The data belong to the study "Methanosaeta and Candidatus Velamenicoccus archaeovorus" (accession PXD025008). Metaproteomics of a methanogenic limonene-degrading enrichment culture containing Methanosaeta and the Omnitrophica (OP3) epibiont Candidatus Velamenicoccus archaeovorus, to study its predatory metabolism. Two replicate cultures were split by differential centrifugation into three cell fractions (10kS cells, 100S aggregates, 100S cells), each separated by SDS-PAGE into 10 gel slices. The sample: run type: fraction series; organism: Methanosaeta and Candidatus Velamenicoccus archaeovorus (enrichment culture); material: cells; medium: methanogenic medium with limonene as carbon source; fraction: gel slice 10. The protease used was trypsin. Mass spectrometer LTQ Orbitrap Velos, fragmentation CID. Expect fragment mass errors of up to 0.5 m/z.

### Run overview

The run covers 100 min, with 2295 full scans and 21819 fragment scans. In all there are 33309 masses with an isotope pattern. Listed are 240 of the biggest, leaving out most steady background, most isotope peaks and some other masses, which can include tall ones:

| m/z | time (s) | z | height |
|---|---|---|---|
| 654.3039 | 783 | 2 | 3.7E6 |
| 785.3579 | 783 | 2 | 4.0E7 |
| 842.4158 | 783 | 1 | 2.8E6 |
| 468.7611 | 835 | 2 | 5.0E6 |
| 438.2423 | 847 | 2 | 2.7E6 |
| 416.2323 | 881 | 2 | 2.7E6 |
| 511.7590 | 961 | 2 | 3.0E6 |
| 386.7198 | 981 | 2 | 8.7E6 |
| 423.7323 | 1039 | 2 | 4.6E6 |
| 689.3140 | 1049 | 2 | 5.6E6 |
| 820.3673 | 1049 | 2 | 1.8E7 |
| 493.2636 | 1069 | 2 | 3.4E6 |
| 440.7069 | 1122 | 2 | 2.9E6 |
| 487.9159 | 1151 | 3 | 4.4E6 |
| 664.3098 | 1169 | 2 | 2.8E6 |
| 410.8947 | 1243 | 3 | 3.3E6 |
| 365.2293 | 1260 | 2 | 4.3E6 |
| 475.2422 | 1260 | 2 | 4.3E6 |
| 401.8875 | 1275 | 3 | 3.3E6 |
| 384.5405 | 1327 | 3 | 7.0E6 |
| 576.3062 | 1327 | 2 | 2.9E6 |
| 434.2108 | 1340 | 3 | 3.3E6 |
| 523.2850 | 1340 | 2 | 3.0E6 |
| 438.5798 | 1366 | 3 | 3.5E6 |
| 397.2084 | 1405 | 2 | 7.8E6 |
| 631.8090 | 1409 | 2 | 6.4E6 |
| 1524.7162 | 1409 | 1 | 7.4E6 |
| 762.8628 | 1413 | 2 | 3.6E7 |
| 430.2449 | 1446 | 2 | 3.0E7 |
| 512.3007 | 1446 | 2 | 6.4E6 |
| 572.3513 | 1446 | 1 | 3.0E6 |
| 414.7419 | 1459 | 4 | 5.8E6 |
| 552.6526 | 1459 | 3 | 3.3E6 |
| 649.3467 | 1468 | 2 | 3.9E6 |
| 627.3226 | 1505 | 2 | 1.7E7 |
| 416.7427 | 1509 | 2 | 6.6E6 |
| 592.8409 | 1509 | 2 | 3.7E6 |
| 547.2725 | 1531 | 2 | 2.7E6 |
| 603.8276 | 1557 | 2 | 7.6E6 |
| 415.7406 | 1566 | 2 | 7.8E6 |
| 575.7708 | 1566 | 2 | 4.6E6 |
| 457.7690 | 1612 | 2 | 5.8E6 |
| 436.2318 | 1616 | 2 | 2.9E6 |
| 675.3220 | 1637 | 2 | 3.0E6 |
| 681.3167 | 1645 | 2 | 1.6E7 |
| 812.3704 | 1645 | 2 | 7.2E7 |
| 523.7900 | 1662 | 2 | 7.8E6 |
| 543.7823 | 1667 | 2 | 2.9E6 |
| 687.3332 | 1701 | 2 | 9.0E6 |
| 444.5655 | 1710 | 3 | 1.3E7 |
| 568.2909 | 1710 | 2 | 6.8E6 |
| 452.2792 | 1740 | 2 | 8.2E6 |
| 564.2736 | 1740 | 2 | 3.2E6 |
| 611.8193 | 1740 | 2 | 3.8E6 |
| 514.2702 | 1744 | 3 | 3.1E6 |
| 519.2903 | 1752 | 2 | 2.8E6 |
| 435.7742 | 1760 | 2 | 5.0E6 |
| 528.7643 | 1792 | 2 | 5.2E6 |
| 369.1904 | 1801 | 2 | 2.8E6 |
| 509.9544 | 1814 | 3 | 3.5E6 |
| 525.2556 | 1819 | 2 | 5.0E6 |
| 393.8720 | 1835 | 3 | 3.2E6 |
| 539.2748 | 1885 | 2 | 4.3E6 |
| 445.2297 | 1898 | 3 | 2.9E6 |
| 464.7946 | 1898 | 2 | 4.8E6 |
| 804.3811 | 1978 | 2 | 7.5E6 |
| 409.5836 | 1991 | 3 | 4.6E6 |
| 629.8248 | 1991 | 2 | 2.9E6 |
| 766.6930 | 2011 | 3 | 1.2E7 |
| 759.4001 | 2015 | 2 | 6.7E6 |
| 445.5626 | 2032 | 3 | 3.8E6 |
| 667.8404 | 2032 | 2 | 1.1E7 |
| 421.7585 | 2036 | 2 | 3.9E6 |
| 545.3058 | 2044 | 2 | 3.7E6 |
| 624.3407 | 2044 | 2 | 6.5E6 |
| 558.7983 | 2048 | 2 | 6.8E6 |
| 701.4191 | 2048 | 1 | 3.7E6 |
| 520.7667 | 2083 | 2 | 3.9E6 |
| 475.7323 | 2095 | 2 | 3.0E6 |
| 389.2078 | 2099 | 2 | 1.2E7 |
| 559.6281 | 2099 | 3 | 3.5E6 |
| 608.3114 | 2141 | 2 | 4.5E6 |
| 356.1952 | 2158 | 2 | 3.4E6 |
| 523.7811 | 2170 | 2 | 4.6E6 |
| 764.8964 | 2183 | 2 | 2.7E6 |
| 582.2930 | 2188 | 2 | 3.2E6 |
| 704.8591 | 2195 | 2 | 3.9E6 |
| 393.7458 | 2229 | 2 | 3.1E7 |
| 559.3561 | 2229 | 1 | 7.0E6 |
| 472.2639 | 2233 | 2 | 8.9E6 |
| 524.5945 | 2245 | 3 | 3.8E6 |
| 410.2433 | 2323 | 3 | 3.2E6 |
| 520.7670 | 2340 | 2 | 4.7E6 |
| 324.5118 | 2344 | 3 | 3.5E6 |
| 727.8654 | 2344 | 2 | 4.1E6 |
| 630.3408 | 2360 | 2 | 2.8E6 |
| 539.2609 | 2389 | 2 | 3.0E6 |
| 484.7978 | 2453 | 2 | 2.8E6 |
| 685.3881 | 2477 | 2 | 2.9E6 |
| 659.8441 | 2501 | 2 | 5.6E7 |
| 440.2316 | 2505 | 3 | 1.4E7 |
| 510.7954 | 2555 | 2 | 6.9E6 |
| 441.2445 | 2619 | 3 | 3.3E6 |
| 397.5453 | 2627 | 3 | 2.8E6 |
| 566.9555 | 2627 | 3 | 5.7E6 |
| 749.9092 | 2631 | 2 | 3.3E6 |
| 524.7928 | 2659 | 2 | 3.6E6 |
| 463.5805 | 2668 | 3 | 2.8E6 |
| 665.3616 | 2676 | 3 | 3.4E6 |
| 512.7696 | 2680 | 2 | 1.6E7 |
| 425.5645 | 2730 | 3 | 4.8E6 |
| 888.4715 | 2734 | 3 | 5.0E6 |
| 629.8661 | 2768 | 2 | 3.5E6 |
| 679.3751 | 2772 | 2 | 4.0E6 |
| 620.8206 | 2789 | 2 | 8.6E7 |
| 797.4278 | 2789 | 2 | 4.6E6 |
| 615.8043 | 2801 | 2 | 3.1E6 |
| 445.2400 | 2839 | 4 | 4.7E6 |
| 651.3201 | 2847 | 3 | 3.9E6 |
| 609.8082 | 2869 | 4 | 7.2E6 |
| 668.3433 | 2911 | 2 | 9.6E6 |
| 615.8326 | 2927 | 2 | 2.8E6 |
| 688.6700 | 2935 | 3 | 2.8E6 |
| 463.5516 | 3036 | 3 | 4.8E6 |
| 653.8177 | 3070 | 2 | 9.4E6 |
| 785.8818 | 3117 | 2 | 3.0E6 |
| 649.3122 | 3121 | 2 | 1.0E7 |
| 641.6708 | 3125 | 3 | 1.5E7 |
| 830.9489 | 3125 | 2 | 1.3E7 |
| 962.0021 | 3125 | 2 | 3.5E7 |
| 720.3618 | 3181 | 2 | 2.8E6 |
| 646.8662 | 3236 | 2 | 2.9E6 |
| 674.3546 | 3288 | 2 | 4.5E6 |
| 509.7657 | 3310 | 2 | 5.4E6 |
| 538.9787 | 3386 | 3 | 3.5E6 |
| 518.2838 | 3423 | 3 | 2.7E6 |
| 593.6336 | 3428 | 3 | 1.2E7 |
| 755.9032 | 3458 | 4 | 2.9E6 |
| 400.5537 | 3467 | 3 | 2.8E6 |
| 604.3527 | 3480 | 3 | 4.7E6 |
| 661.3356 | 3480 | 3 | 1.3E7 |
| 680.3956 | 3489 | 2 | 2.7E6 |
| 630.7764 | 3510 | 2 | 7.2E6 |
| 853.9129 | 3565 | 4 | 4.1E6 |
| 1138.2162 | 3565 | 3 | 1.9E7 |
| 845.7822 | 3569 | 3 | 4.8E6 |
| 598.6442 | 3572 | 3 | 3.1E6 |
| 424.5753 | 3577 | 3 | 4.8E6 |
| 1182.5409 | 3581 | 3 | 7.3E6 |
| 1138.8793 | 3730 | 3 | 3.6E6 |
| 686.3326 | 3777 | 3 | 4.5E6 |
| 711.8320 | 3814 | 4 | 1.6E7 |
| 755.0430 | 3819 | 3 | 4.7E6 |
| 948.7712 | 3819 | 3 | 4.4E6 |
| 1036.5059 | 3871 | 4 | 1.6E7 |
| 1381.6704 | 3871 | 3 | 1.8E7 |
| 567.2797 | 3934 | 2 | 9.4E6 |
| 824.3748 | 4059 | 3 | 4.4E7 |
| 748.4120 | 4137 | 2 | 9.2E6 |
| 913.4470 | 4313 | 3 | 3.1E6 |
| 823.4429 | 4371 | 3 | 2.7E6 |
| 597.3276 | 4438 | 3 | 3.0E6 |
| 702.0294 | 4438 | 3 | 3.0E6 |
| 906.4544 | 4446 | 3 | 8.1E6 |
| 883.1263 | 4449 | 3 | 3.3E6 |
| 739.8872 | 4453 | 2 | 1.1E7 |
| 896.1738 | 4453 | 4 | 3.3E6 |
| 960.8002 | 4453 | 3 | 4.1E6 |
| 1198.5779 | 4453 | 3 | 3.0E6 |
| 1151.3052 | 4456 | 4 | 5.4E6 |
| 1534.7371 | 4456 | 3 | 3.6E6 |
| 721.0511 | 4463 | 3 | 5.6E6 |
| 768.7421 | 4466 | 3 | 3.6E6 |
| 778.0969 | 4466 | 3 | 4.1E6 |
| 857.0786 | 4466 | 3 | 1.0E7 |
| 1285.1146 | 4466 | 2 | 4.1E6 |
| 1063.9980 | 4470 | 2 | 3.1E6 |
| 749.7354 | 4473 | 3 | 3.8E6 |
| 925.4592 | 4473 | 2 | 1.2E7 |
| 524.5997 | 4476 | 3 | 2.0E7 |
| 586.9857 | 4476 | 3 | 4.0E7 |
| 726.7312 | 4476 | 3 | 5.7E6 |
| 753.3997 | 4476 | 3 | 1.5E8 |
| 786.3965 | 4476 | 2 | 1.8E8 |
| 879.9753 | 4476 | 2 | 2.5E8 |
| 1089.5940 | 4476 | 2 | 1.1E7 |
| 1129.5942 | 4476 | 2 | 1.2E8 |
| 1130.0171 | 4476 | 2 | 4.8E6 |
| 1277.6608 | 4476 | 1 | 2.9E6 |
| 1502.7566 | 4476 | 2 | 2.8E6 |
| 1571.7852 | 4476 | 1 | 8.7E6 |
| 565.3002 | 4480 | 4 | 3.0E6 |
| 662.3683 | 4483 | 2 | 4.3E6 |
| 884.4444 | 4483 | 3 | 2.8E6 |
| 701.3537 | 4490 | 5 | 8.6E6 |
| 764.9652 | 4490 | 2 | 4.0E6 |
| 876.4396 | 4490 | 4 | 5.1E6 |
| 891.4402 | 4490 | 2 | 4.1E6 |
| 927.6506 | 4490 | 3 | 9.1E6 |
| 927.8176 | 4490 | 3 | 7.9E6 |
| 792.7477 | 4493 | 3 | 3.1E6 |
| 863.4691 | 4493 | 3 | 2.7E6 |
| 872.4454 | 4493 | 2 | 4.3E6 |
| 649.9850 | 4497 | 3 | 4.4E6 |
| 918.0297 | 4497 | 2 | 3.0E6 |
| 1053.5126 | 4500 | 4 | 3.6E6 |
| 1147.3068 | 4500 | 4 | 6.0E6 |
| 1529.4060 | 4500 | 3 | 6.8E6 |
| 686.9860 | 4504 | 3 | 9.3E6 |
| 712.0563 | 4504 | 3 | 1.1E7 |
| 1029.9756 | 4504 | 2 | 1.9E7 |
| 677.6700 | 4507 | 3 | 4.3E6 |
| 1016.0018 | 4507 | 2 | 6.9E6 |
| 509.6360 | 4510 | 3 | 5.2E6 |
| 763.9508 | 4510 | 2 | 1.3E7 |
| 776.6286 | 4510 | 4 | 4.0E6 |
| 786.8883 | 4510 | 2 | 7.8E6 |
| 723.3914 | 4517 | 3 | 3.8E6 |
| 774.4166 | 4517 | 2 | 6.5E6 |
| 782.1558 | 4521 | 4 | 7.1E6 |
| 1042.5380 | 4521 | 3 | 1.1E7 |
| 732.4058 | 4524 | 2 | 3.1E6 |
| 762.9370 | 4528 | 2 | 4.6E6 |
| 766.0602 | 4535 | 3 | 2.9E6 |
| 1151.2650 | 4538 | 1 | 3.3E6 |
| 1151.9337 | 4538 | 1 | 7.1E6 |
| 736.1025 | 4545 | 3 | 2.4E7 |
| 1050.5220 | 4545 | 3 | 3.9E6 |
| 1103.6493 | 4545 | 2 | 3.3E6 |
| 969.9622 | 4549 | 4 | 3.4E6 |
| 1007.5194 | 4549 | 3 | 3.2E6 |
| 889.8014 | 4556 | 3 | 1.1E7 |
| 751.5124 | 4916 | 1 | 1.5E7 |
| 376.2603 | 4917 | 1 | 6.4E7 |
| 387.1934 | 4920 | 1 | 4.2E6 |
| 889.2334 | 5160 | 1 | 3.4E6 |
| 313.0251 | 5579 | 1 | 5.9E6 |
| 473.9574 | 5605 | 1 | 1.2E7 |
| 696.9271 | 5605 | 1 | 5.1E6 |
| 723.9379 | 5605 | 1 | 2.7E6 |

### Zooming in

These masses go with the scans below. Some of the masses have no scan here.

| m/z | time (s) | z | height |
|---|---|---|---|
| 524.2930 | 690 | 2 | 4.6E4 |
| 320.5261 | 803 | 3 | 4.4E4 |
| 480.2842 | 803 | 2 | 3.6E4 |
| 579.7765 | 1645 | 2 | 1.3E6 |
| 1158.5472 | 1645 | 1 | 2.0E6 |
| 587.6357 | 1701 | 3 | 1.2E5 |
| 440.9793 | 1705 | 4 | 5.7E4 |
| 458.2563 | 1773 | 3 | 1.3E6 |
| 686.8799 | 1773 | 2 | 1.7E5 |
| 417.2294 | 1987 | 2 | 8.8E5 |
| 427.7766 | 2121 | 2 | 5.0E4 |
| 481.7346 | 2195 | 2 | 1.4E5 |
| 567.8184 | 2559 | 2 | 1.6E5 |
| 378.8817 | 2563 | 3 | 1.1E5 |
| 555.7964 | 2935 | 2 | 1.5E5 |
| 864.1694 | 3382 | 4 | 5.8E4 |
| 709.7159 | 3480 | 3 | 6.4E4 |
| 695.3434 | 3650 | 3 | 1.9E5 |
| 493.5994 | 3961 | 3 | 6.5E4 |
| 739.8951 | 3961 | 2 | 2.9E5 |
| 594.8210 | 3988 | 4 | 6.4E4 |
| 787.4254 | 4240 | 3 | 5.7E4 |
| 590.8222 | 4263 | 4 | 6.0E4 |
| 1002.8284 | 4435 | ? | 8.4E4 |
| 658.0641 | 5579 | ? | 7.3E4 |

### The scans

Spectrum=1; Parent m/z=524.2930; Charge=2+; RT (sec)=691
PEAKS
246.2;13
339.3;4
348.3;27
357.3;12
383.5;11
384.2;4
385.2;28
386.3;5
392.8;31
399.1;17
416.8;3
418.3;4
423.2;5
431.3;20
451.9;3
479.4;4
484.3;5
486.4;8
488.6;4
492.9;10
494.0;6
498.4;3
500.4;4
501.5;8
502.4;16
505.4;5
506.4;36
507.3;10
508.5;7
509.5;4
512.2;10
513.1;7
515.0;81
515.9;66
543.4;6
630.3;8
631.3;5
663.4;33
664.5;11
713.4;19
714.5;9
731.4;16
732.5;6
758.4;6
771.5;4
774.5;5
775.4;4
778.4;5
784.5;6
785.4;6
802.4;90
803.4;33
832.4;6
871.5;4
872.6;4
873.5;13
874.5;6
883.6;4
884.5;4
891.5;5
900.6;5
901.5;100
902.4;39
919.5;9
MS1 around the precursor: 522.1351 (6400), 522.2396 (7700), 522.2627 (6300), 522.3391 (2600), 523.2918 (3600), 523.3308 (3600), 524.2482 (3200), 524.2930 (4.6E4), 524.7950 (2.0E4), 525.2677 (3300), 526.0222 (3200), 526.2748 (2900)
Candidates, best first: {"RLDSASTAVK": "confident"}
Peak labels: 246.2 = y2; 357.3 = a3; 385.2 = b3; 386.3 = b3 13C; 418.3 = y4; 505.4 = y5; 515.0 = prec-H2O²⁺; 543.4 = b5; 630.3 = b6; 663.4 = y7; 664.5 = y7 13C; 713.4 = b7-H2O; 714.5 = b7-H2O 13C; 731.4 = b7; 732.5 = b7 13C; 778.4 = y8; 784.5 = b8-H2O; 802.4 = b8; 803.4 = b8 13C; 873.5 = y9-H2O or a9; 883.6 = b9-H2O; 884.5 = b9-NH3; 891.5 = y9; 901.5 = b9; 902.4 = b9 13C

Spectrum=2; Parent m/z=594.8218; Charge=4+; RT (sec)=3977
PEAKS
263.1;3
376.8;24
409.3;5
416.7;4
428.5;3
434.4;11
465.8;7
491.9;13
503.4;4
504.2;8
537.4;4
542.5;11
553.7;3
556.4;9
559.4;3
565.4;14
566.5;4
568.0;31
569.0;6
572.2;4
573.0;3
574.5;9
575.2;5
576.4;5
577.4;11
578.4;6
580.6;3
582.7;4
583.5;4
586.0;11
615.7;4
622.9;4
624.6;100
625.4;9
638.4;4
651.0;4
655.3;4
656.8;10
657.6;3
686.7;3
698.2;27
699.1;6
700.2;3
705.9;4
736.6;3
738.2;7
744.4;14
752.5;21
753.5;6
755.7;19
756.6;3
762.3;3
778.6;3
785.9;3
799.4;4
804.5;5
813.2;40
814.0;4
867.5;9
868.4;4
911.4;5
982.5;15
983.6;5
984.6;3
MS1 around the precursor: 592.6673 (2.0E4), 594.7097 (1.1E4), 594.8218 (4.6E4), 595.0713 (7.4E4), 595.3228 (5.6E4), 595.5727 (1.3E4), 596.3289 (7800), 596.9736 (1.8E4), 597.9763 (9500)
Candidates, best first: {"AKRPLLVVGAELFDDPVM(+15.99)FDK": "confident"}
Peak labels: 376.8 = y6²⁺; 409.3 = y3; 434.4 = y7²⁺; 491.9 = y8²⁺; 542.5 = b15³⁺; 556.4 = y4; 565.4 = y9²⁺; 568.0 = b11²⁺; 624.6 = b12²⁺; 655.3 = y5; 656.8 = b18³⁺; 698.2 = b13²⁺; 744.4 = b20³⁺; 752.5 = y6; 753.5 = y6 13C; 755.7 = b14²⁺; 778.6 = b7; 813.2 = b15²⁺; 867.5 = y7; 868.4 = y7 13C; 982.5 = y8; 983.6 = y8 13C

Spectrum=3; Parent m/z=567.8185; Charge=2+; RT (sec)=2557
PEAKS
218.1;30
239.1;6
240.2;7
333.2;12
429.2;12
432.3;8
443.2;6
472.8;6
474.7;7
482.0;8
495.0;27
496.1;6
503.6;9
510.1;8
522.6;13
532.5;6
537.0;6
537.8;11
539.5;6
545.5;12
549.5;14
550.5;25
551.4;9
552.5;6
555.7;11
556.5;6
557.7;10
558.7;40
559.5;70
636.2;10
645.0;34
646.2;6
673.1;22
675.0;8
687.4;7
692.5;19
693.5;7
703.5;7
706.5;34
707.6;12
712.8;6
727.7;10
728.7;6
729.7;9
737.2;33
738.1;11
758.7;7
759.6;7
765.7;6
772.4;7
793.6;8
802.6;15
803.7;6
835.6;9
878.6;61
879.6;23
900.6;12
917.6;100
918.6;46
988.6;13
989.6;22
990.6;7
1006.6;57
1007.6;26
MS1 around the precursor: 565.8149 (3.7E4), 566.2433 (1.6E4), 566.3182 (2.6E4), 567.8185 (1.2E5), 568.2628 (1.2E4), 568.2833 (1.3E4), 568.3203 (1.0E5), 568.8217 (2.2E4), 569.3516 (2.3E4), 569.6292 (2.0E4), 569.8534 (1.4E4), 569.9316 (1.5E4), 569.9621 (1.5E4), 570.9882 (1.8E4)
Candidates, best first: {"KQWFLVDAK": "confident"}
Peak labels: 218.1 = y2; 239.1 = b2-H2O; 240.2 = b2-NH3; 333.2 = y3; 432.3 = y4; 443.2 = b3; 495.0 = b8²⁺ or y8-H2O²⁺; 545.5 = y5; 558.7 = prec-H2O²⁺; 692.5 = y6; 693.5 = y6 13C; 703.5 = b5; 802.6 = b6; 803.7 = b6 13C; 878.6 = y7; 879.6 = y7 13C; 900.6 = b7-NH3; 917.6 = b7; 918.6 = b7 13C; 988.6 = b8; 989.6 = y8-NH3; 990.6 = y8-NH3 13C; 1006.6 = y8; 1007.6 = y8 13C

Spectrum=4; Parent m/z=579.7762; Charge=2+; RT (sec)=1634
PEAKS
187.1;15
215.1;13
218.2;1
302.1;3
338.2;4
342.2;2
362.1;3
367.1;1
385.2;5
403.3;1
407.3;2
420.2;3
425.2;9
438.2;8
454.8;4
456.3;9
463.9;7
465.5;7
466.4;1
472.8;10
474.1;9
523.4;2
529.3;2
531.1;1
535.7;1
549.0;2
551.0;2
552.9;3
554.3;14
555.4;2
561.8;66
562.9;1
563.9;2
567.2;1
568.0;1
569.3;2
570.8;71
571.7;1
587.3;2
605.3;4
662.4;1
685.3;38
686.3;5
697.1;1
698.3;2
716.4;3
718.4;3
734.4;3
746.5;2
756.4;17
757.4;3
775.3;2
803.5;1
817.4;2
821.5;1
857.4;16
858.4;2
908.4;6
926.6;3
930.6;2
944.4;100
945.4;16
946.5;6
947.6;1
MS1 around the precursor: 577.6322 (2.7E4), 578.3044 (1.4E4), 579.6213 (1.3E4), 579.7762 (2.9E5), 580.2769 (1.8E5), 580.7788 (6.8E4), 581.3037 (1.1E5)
Candidates, best first: {"TLSTAMESYR": "confident"}
Peak labels: 187.1 = a2; 215.1 = b2; 302.1 = b3; 338.2 = y2; 385.2 = b4-H2O; 425.2 = y3; 456.3 = b5-H2O; 472.8 = y8²⁺; 474.1 = b5; 529.3 = y9²⁺; 554.3 = y4; 555.4 = y4 13C; 570.8 = prec-H2O²⁺; 587.3 = b6-H2O; 605.3 = b6; 685.3 = y5; 686.3 = y5 13C; 716.4 = b7-H2O; 734.4 = b7; 756.4 = y6; 757.4 = y6 13C; 857.4 = y7; 858.4 = y7 13C; 926.6 = y8-H2O; 944.4 = y8; 945.4 = y8 13C

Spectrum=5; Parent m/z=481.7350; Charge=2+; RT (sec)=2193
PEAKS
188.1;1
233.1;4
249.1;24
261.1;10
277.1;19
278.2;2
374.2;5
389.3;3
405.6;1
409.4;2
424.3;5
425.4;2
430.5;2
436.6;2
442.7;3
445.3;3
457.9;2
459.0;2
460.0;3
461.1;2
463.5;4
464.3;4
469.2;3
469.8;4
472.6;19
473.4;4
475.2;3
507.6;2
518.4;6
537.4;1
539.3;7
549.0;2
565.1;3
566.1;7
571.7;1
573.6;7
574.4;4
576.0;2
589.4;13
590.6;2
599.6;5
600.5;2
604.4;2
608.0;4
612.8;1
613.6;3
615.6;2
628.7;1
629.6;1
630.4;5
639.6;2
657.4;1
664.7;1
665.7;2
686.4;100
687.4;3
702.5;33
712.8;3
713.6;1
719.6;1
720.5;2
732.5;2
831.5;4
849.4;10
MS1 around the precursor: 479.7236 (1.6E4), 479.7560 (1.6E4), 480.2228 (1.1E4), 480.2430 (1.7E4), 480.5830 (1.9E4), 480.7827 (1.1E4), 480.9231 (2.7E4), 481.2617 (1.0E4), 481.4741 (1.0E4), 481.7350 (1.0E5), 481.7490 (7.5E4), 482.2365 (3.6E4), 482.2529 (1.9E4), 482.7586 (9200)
Candidates, best first: {"IYFDYNK": "probable"}
Peak labels: 249.1 = a2; 261.1 = y2; 277.1 = b2; 472.6 = prec-H2O²⁺; 686.4 = y5; 687.4 = y5 13C; 702.5 = b5; 831.5 = y6-H2O; 849.4 = y6

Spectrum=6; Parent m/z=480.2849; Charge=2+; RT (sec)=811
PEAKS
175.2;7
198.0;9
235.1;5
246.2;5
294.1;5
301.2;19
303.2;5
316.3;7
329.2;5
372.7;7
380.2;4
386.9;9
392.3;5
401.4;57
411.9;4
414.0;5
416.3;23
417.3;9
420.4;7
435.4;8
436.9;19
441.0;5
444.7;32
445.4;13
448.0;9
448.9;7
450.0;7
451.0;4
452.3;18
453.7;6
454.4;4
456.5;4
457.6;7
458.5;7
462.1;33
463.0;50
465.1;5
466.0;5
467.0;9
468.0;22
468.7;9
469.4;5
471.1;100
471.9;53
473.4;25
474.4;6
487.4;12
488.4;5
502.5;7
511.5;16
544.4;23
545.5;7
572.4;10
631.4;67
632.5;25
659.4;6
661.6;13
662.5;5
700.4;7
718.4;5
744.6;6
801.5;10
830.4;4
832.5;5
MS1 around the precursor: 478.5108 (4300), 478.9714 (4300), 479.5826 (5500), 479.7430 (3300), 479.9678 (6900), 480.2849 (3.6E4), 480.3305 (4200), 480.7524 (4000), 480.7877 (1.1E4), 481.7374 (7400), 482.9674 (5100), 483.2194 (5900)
Candidates, best first: {"ASGLSAGIKR": "confident"}
Peak labels: 175.2 = y1; 198.0 = b3-H2O; 301.2 = a4; 303.2 = y2; 316.3 = y6²⁺; 329.2 = b4; 401.4 = y8²⁺; 416.3 = b5 or y3; 444.7 = y9²⁺; 469.4 = b6-H2O; 471.1 = prec-H2O²⁺; 473.4 = y4; 474.4 = y4 13C; 487.4 = b6; 488.4 = b6 13C; 544.4 = y5; 545.5 = y5 13C; 631.4 = y6; 632.5 = y6 13C; 744.6 = y7; 801.5 = y8

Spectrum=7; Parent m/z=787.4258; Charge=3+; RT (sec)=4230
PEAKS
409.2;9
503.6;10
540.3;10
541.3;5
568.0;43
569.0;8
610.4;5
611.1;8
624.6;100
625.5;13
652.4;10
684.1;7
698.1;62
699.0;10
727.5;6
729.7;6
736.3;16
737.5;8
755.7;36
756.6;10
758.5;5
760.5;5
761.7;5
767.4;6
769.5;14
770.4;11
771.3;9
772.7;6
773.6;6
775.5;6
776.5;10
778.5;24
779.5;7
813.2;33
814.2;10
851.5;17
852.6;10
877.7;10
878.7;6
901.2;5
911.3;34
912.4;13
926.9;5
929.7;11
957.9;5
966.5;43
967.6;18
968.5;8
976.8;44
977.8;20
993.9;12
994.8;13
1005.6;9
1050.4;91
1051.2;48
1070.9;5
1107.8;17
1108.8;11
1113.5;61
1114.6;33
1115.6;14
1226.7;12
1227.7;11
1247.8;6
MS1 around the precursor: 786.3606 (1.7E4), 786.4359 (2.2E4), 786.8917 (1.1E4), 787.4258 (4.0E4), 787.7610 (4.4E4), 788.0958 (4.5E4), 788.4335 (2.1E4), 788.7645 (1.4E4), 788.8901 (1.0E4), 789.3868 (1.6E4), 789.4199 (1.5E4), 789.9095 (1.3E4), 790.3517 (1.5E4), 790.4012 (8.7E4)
Against scan 2, this peptide measures about 16.00 Da lighter. Shared peaks include that scan's b7, b11²⁺, b12²⁺, b13²⁺, b14²⁺, b15²⁺ and y3. Shifted by that mass: that scan's y4 to 540.3, y6 to 736.3, y7 to 851.5, y8 to 966.5.
Candidates, best first: {"AKRPLLVVGAELFDDPVMFDK": "confident"}
Peak labels: 409.2 = y3; 503.6 = b10²⁺; 540.3 = y4; 568.0 = b11²⁺; 624.6 = b12²⁺; 698.1 = b13²⁺; 736.3 = y6; 737.5 = y6 13C; 755.7 = b14²⁺; 760.5 = b7-H2O; 778.5 = b7; 779.5 = b7 13C; 813.2 = b15²⁺; 851.5 = y7; 852.6 = y7 13C; 877.7 = b8; 878.7 = b8 13C; 911.3 = b17²⁺; 966.5 = y8; 967.6 = y8 13C; 976.8 = b18²⁺; 1005.6 = b10; 1050.4 = b19²⁺; 1107.8 = b20²⁺; 1113.5 = y9; 1114.6 = y9 13C; 1226.7 = y10; 1227.7 = y10 13C; 1247.8 = b12

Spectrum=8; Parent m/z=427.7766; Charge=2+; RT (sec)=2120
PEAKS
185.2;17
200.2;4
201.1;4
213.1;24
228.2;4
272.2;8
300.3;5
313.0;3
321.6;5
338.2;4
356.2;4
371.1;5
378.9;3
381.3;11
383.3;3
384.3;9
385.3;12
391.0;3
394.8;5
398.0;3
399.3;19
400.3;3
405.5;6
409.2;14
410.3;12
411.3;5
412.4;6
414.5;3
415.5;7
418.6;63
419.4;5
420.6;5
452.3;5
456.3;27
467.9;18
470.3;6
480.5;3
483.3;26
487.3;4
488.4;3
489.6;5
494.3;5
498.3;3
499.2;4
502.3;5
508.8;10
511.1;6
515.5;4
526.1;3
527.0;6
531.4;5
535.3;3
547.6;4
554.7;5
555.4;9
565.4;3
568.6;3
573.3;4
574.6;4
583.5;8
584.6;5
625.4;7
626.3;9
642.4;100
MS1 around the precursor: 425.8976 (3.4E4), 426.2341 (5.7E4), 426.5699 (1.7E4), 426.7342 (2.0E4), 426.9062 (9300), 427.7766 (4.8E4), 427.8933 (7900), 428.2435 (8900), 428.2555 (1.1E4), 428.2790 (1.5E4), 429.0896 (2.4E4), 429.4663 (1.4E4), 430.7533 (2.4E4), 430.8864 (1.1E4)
Candidates, best first: {"LVKEIPR": "unlikely"}
Peak labels: 185.2 = a2; 213.1 = b2; 272.2 = y2; 385.3 = y3; 418.6 = prec-H2O²⁺; 452.3 = b4-H2O; 470.3 = b4; 555.4 = a5; 565.4 = b5-H2O; 583.5 = b5; 625.4 = y5-NH3; 642.4 = y5

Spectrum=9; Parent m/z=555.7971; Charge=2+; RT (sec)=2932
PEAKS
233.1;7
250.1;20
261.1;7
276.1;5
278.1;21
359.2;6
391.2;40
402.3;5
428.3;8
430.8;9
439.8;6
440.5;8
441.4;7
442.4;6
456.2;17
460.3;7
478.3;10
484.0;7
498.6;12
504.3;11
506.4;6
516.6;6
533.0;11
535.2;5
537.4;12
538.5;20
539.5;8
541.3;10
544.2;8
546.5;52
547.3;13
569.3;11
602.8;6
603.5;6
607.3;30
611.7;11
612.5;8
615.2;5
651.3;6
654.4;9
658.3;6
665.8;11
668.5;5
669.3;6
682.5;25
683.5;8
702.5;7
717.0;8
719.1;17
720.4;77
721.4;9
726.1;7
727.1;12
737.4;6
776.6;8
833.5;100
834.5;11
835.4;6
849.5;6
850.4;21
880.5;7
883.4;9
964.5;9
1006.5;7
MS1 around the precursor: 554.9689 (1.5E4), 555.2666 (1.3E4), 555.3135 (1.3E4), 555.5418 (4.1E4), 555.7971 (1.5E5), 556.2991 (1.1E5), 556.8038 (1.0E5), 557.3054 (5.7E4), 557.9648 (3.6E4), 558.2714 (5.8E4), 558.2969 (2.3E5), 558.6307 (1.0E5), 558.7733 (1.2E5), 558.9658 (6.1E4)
Candidates, best first: {"NYLIM(+15.99)ALEK": "confident"}
Peak labels: 250.1 = a2; 261.1 = b2-NH3; 276.1 = y2; 278.1 = b2; 391.2 = b3; 460.3 = y4; 504.3 = b4; 546.5 = prec-H2O²⁺; 607.3 = y5; 651.3 = b5; 720.4 = y6; 721.4 = y6 13C; 833.5 = y7; 834.5 = y7 13C; 835.4 = b7; 964.5 = b8

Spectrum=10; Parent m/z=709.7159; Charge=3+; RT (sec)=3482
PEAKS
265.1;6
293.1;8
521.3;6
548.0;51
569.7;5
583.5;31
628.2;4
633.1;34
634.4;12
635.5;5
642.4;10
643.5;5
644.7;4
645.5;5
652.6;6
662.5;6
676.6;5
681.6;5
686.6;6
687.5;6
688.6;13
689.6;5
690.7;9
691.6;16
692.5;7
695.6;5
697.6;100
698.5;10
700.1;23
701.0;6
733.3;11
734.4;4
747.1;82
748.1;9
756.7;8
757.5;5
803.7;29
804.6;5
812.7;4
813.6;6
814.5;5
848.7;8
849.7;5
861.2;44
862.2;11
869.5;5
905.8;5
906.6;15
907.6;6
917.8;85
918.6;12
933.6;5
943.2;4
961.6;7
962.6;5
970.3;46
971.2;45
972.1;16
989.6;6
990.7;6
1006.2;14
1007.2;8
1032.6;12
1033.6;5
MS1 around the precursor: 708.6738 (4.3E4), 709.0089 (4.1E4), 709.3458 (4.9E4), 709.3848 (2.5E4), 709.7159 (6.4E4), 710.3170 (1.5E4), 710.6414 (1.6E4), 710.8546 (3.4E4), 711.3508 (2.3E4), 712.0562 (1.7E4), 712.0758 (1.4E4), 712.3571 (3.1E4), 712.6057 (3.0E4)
Candidates, best first: {"YELDLVEVAPQVKPPVC(+71.04)R as its M+1 isotope": "confident"}
Peak labels: 265.1 = a2; 293.1 = b2; 521.3 = b4; 548.0 = y9²⁺; 583.5 = y10²⁺; 633.1 = y11²⁺; 634.4 = b5; 635.5 = b5 13C; 642.4 = y5; 643.5 = y5 13C; 688.6 = y12-H2O²⁺; 697.6 = y12²⁺; 733.3 = b6; 734.4 = b6 13C; 747.1 = y13²⁺; 803.7 = y14²⁺; 861.2 = y15²⁺; 869.5 = y7; 917.8 = y16²⁺; 961.6 = b8; 962.6 = b8 13C; 1032.6 = b9; 1033.6 = b9 13C

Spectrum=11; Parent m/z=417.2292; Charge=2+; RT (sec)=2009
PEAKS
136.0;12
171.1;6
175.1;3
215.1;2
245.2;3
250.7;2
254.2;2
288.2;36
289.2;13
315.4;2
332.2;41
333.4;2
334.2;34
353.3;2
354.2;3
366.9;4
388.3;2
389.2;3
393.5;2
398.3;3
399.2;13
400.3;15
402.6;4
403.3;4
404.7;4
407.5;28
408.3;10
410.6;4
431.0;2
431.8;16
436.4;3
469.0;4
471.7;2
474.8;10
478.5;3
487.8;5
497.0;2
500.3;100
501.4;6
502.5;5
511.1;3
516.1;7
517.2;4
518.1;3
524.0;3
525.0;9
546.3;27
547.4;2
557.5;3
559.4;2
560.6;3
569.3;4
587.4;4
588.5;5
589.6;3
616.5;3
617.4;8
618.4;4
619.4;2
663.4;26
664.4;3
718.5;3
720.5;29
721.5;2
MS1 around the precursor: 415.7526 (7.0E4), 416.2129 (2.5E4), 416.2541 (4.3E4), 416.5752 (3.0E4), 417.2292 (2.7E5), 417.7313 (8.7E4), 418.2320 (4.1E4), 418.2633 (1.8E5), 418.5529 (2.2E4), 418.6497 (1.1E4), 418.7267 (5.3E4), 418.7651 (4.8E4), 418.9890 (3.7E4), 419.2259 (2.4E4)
Candidates, best first: {"IGYPDIR": "confident"}
Peak labels: 136.0 = imm(Y); 171.1 = b2; 288.2 = y2; 332.2 = y5²⁺; 334.2 = b3; 500.3 = y4; 501.4 = y4 13C; 546.3 = b5; 547.4 = b5 13C; 663.4 = y5; 664.4 = y5 13C; 720.5 = y6; 721.5 = y6 13C

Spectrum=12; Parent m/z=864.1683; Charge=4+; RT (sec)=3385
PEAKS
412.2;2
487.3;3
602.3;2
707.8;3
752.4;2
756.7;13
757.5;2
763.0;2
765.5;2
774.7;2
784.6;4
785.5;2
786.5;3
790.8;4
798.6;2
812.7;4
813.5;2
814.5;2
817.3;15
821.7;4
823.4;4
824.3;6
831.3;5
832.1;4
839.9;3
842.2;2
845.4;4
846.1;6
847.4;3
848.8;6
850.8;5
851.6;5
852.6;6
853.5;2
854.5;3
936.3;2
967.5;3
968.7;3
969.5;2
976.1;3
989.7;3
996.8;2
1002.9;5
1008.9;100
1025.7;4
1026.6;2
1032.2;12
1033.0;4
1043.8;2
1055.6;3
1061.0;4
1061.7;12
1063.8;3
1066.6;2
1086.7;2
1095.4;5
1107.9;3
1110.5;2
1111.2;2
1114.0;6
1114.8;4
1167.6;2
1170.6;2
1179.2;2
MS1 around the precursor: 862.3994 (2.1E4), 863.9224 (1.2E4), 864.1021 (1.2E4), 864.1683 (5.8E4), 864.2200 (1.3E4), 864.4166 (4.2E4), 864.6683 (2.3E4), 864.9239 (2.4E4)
Candidates, best first: {"IGTSAPNNVEIHGIIMAPHGEFTVDSYDSGAPR as its M+1 isotope": "confident"}
Peak labels: 487.3 = y5; 765.5 = y7; 854.5 = b9; 967.5 = y9; 1008.9 = y28³⁺; 1032.2 = y29³⁺; 1167.6 = y11; 1179.2 = y22²⁺

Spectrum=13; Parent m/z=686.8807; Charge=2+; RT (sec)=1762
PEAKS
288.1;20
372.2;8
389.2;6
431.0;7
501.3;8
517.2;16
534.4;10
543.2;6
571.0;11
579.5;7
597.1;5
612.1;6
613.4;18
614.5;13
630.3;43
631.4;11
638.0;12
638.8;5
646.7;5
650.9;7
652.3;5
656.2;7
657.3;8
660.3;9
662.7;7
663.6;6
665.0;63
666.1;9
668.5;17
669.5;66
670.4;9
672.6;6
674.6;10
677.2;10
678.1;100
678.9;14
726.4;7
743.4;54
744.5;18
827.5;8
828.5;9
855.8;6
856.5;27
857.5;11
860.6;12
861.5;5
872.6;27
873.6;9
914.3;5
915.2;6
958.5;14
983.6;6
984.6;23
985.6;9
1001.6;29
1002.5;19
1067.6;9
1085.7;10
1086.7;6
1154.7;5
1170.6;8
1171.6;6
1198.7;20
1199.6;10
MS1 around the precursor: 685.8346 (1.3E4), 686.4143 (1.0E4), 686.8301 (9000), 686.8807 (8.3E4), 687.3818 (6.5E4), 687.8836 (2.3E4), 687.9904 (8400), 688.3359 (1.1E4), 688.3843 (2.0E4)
Candidates, best first: {"GASREEIIQTIR": "confident"}
Peak labels: 288.1 = y2; 389.2 = y3; 501.3 = b5; 517.2 = y4; 579.5 = y9²⁺; 613.4 = y5-NH3 or b6-NH3; 630.3 = y5 or b6; 678.1 = prec-H2O²⁺; 743.4 = y6 or b7; 828.5 = a8; 856.5 = b8; 857.5 = b8 13C; 872.6 = y7; 873.6 = y7 13C; 983.6 = y8-H2O; 984.6 = b9; 985.6 = b9 13C; 1001.6 = y8; 1002.5 = y8 13C; 1067.6 = b10-H2O; 1085.7 = b10; 1086.7 = b10 13C; 1170.6 = a11; 1198.7 = b11; 1199.6 = b11 13C

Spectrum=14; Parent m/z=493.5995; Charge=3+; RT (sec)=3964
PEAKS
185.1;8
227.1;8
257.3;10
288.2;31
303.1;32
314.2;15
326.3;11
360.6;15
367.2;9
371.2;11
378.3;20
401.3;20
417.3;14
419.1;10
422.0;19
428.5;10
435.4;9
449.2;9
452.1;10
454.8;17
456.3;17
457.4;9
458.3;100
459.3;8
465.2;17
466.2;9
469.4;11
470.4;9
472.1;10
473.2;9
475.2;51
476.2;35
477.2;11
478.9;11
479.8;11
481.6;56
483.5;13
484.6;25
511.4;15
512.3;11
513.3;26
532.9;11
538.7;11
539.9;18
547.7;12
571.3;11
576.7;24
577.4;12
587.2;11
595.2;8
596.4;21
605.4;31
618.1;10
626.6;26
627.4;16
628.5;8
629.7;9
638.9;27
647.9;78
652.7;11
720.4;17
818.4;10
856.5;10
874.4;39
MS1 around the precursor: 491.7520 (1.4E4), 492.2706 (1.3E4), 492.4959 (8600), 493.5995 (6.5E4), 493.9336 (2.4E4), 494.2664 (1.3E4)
Candidates, best first: {"ALSLADTSDFGILR": "confident"}
Peak labels: 185.1 = b2; 288.2 = y2; 303.1 = y5²⁺; 401.3 = y3; 454.8 = y8²⁺; 456.3 = b5; 458.3 = y4; 459.3 = y4 13C; 511.4 = b10²⁺; 539.9 = b11²⁺; 547.7 = y10²⁺; 571.3 = b6; 596.4 = b12²⁺; 605.4 = y5; 647.9 = y12²⁺; 720.4 = y6; 874.4 = b9

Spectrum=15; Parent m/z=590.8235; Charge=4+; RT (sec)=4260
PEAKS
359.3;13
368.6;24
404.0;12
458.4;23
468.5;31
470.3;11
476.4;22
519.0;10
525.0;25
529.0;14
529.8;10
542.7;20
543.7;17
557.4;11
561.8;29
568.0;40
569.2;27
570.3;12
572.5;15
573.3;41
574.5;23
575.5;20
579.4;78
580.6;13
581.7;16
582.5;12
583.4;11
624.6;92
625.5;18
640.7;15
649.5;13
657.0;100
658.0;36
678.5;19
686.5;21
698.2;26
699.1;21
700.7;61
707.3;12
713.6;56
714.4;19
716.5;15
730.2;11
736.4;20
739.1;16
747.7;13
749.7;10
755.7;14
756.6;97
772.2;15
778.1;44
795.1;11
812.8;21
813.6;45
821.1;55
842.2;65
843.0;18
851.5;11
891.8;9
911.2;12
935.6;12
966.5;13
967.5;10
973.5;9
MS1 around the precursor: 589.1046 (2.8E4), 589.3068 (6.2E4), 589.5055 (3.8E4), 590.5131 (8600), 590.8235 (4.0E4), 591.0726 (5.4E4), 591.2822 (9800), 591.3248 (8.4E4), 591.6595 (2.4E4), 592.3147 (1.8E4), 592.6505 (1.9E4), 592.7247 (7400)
Same neutral mass as scan 7, at another charge. The peaks in common include that scan's b11²⁺, b12²⁺, b13²⁺, b14²⁺, b17²⁺, y6, y7 and y8.
Candidates, best first: {"AKRPLLVVGAELFDDPVMFDK": "confident"}
Peak labels: 568.0 = b11²⁺; 624.6 = b12²⁺; 678.5 = y11²⁺; 698.2 = b13²⁺; 700.7 = b19³⁺; 713.6 = y12²⁺; 736.4 = y6; 755.7 = b14²⁺; 851.5 = y7; 911.2 = b17²⁺; 966.5 = y8; 967.5 = y8 13C

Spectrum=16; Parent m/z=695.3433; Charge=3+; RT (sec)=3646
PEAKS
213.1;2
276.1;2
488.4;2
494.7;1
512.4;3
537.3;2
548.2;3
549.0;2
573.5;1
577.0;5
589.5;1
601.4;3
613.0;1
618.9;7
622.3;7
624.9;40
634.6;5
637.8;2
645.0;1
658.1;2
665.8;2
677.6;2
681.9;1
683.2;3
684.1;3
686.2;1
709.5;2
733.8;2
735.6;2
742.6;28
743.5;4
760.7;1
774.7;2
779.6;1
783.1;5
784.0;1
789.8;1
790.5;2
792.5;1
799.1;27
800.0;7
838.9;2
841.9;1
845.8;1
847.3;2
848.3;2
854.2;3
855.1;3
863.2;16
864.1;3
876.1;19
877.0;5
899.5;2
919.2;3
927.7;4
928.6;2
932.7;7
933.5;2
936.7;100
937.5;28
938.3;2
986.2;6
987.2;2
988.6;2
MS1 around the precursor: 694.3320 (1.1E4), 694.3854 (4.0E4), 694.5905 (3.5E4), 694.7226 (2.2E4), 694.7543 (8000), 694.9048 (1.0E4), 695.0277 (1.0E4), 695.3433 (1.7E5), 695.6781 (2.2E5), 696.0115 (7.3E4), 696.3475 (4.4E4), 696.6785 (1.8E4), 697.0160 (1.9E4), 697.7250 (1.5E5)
Candidates, best first: {"IVFQLTDDEGRSWQSFR": "confident"}
Peak labels: 488.4 = b4; 512.4 = y8²⁺; 577.0 = y9²⁺; 601.4 = b5; 624.9 = y15³⁺; 634.6 = y10²⁺; 742.6 = y12²⁺; 799.1 = y13²⁺; 863.2 = y14²⁺; 936.7 = y15²⁺; 986.2 = y16²⁺

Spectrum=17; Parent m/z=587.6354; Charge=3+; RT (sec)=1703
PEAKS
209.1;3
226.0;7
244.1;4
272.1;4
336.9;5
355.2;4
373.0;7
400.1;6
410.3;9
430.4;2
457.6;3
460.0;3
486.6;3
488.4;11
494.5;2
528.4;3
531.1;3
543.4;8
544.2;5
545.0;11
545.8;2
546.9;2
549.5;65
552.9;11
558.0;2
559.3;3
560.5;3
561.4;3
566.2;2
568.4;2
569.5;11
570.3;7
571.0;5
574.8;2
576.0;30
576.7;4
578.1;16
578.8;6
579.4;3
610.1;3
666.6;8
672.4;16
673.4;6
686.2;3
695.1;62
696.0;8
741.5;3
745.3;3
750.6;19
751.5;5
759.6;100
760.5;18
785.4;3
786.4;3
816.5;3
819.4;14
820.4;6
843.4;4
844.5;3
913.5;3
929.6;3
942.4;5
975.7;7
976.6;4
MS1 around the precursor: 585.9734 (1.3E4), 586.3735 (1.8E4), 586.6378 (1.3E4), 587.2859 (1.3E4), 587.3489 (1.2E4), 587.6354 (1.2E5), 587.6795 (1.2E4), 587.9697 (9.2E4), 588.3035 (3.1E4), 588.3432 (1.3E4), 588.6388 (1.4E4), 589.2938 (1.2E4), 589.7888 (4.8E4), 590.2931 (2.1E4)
Candidates, best first: {"DKEGNEIGVFSGKQPR": "confident"}
Peak labels: 244.1 = b2; 272.1 = y2; 355.2 = b3-H2O; 373.0 = b3; 400.1 = y3; 410.3 = y7²⁺; 488.4 = y9²⁺; 528.4 = y4; 545.0 = y10²⁺; 549.5 = y15³⁺; 666.6 = y12²⁺; 672.4 = y6; 695.1 = y13²⁺; 750.6 = y14-H2O²⁺; 759.6 = y14²⁺; 819.4 = y7; 820.4 = y7 13C; 843.4 = b8; 844.5 = b8 13C; 942.4 = b9; 975.7 = y9; 976.6 = y9 13C

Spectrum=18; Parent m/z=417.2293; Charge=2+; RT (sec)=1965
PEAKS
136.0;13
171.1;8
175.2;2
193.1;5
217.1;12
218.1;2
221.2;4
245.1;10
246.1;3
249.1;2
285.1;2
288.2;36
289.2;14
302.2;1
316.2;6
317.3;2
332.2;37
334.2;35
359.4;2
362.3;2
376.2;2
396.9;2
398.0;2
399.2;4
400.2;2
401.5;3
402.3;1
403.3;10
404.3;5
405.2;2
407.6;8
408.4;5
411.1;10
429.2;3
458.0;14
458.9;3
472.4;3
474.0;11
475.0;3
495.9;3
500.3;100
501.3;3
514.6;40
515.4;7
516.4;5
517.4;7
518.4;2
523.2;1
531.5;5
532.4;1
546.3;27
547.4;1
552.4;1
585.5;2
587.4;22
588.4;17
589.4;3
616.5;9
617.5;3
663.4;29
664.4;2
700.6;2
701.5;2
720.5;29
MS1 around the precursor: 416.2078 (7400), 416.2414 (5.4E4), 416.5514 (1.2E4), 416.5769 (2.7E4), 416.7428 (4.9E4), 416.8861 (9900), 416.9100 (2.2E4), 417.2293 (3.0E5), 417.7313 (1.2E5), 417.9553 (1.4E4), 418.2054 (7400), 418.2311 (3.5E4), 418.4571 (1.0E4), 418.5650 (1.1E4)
Same precursor as scan 11. Shared peaks include scan 11's b2, b3, b5, y2, y4, y5, y5²⁺ and y6.
Candidates, best first: {"IGYPDIR": "confident"}
Peak labels: 136.0 = imm(Y); 171.1 = b2; 175.2 = y1; 288.2 = y2; 316.2 = b3-H2O; 332.2 = y5²⁺; 334.2 = b3; 403.3 = y3; 408.4 = prec-H2O²⁺; 500.3 = y4; 501.3 = y4 13C; 546.3 = b5; 547.4 = b5 13C; 663.4 = y5; 664.4 = y5 13C; 720.5 = y6

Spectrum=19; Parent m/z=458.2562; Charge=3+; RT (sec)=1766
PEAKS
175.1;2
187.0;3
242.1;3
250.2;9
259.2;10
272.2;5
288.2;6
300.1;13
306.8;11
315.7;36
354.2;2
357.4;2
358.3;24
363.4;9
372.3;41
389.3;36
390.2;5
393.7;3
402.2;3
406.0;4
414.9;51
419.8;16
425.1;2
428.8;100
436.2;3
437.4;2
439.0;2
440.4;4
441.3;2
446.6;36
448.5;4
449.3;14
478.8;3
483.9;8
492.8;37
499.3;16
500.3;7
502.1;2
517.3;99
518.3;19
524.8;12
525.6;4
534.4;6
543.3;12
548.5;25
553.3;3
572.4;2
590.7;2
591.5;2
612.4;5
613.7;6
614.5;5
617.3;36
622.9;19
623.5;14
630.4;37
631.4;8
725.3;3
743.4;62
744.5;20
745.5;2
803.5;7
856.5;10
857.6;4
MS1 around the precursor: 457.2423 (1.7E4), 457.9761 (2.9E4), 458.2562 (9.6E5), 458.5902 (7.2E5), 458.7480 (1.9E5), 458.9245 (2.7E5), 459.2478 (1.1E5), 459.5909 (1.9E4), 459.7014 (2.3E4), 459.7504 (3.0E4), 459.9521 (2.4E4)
The same neutral mass as scan 13, at another charge and at about the same time. Recurring here: scan 13's b8, y2, y3 and y4.
Candidates, best first: {"GASREEIIQTIR": "confident"}
Peak labels: 259.2 = y4²⁺; 288.2 = y2; 315.7 = b6²⁺; 354.2 = b4-H2O; 363.4 = b7-H2O²⁺ or y6-H2O²⁺; 389.3 = y3; 390.2 = y3 13C; 419.8 = b8-H2O²⁺; 428.8 = b8²⁺; 492.8 = b9²⁺; 499.3 = y4-H2O; 517.3 = y4; 518.3 = y4 13C; 543.3 = b10²⁺; 612.4 = y5-H2O; 622.9 = y10²⁺; 630.4 = y5; 631.4 = y5 13C; 743.4 = b7; 744.5 = b7 13C; 856.5 = b8; 857.6 = b8 13C

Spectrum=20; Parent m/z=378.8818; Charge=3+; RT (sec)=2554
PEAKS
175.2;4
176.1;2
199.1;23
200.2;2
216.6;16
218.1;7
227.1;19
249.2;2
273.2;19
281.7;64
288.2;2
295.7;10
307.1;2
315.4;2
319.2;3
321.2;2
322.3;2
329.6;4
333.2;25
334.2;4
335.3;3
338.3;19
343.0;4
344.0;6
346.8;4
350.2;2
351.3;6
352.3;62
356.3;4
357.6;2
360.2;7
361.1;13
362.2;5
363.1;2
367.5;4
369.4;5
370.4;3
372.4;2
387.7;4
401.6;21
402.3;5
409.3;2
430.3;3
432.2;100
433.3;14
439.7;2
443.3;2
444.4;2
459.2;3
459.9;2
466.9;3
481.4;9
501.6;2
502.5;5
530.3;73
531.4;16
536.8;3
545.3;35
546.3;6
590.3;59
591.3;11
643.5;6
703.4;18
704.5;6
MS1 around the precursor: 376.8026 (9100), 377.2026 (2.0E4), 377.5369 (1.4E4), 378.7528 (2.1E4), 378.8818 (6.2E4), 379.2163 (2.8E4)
Same neutral mass as scan 3, in a different charge state and at about the same time. The peaks in common include that scan's b3, b5, y2, y3, y4 and y5.
Candidates, best first: {"KQWFLVDAK": "confident"}
Peak labels: 216.6 = y4²⁺; 218.1 = y2; 273.2 = y5²⁺; 295.7 = b4²⁺; 333.2 = y3; 346.8 = y6²⁺; 352.3 = b5²⁺; 401.6 = b6²⁺; 432.2 = y4; 433.3 = y4 13C; 443.3 = b3; 459.2 = b7²⁺; 545.3 = y5; 546.3 = y5 13C; 590.3 = b4; 591.3 = b4 13C; 703.4 = b5; 704.5 = b5 13C

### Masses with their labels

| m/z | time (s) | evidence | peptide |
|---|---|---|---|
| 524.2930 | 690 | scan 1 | RLDSASTAVK |
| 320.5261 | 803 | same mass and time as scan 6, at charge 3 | ASGLSAGIKR |
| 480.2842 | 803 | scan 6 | ASGLSAGIKR |
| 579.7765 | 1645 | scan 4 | TLSTAMESYR |
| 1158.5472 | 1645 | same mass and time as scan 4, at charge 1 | TLSTAMESYR |
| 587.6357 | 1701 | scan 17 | DKEGNEIGVFSGKQPR |
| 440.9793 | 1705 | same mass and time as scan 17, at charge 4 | DKEGNEIGVFSGKQPR |
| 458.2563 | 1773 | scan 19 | GASREEIIQTIR |
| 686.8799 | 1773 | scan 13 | GASREEIIQTIR |
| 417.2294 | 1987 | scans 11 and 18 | IGYPDIR |
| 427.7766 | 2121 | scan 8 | LVKEIPR (only a guess) |
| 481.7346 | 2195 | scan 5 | IYFDYNK |
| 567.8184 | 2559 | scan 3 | KQWFLVDAK |
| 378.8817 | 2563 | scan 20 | KQWFLVDAK |
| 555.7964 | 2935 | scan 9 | NYLIM(+15.99)ALEK |
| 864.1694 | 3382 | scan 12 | IGTSAPNNVEIHGIIMAPHGEFTVDSYDSGAPR as its M+1 isotope |
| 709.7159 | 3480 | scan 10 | YELDLVEVAPQVKPPVC(+71.04)R as its M+1 isotope |
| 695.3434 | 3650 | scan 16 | IVFQLTDDEGRSWQSFR |
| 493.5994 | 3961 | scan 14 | ALSLADTSDFGILR |
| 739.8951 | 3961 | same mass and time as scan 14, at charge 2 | ALSLADTSDFGILR |
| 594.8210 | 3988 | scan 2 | AKRPLLVVGAELFDDPVM(+15.99)FDK |
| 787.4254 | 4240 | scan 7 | AKRPLLVVGAELFDDPVMFDK |
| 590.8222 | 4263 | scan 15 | AKRPLLVVGAELFDDPVMFDK |
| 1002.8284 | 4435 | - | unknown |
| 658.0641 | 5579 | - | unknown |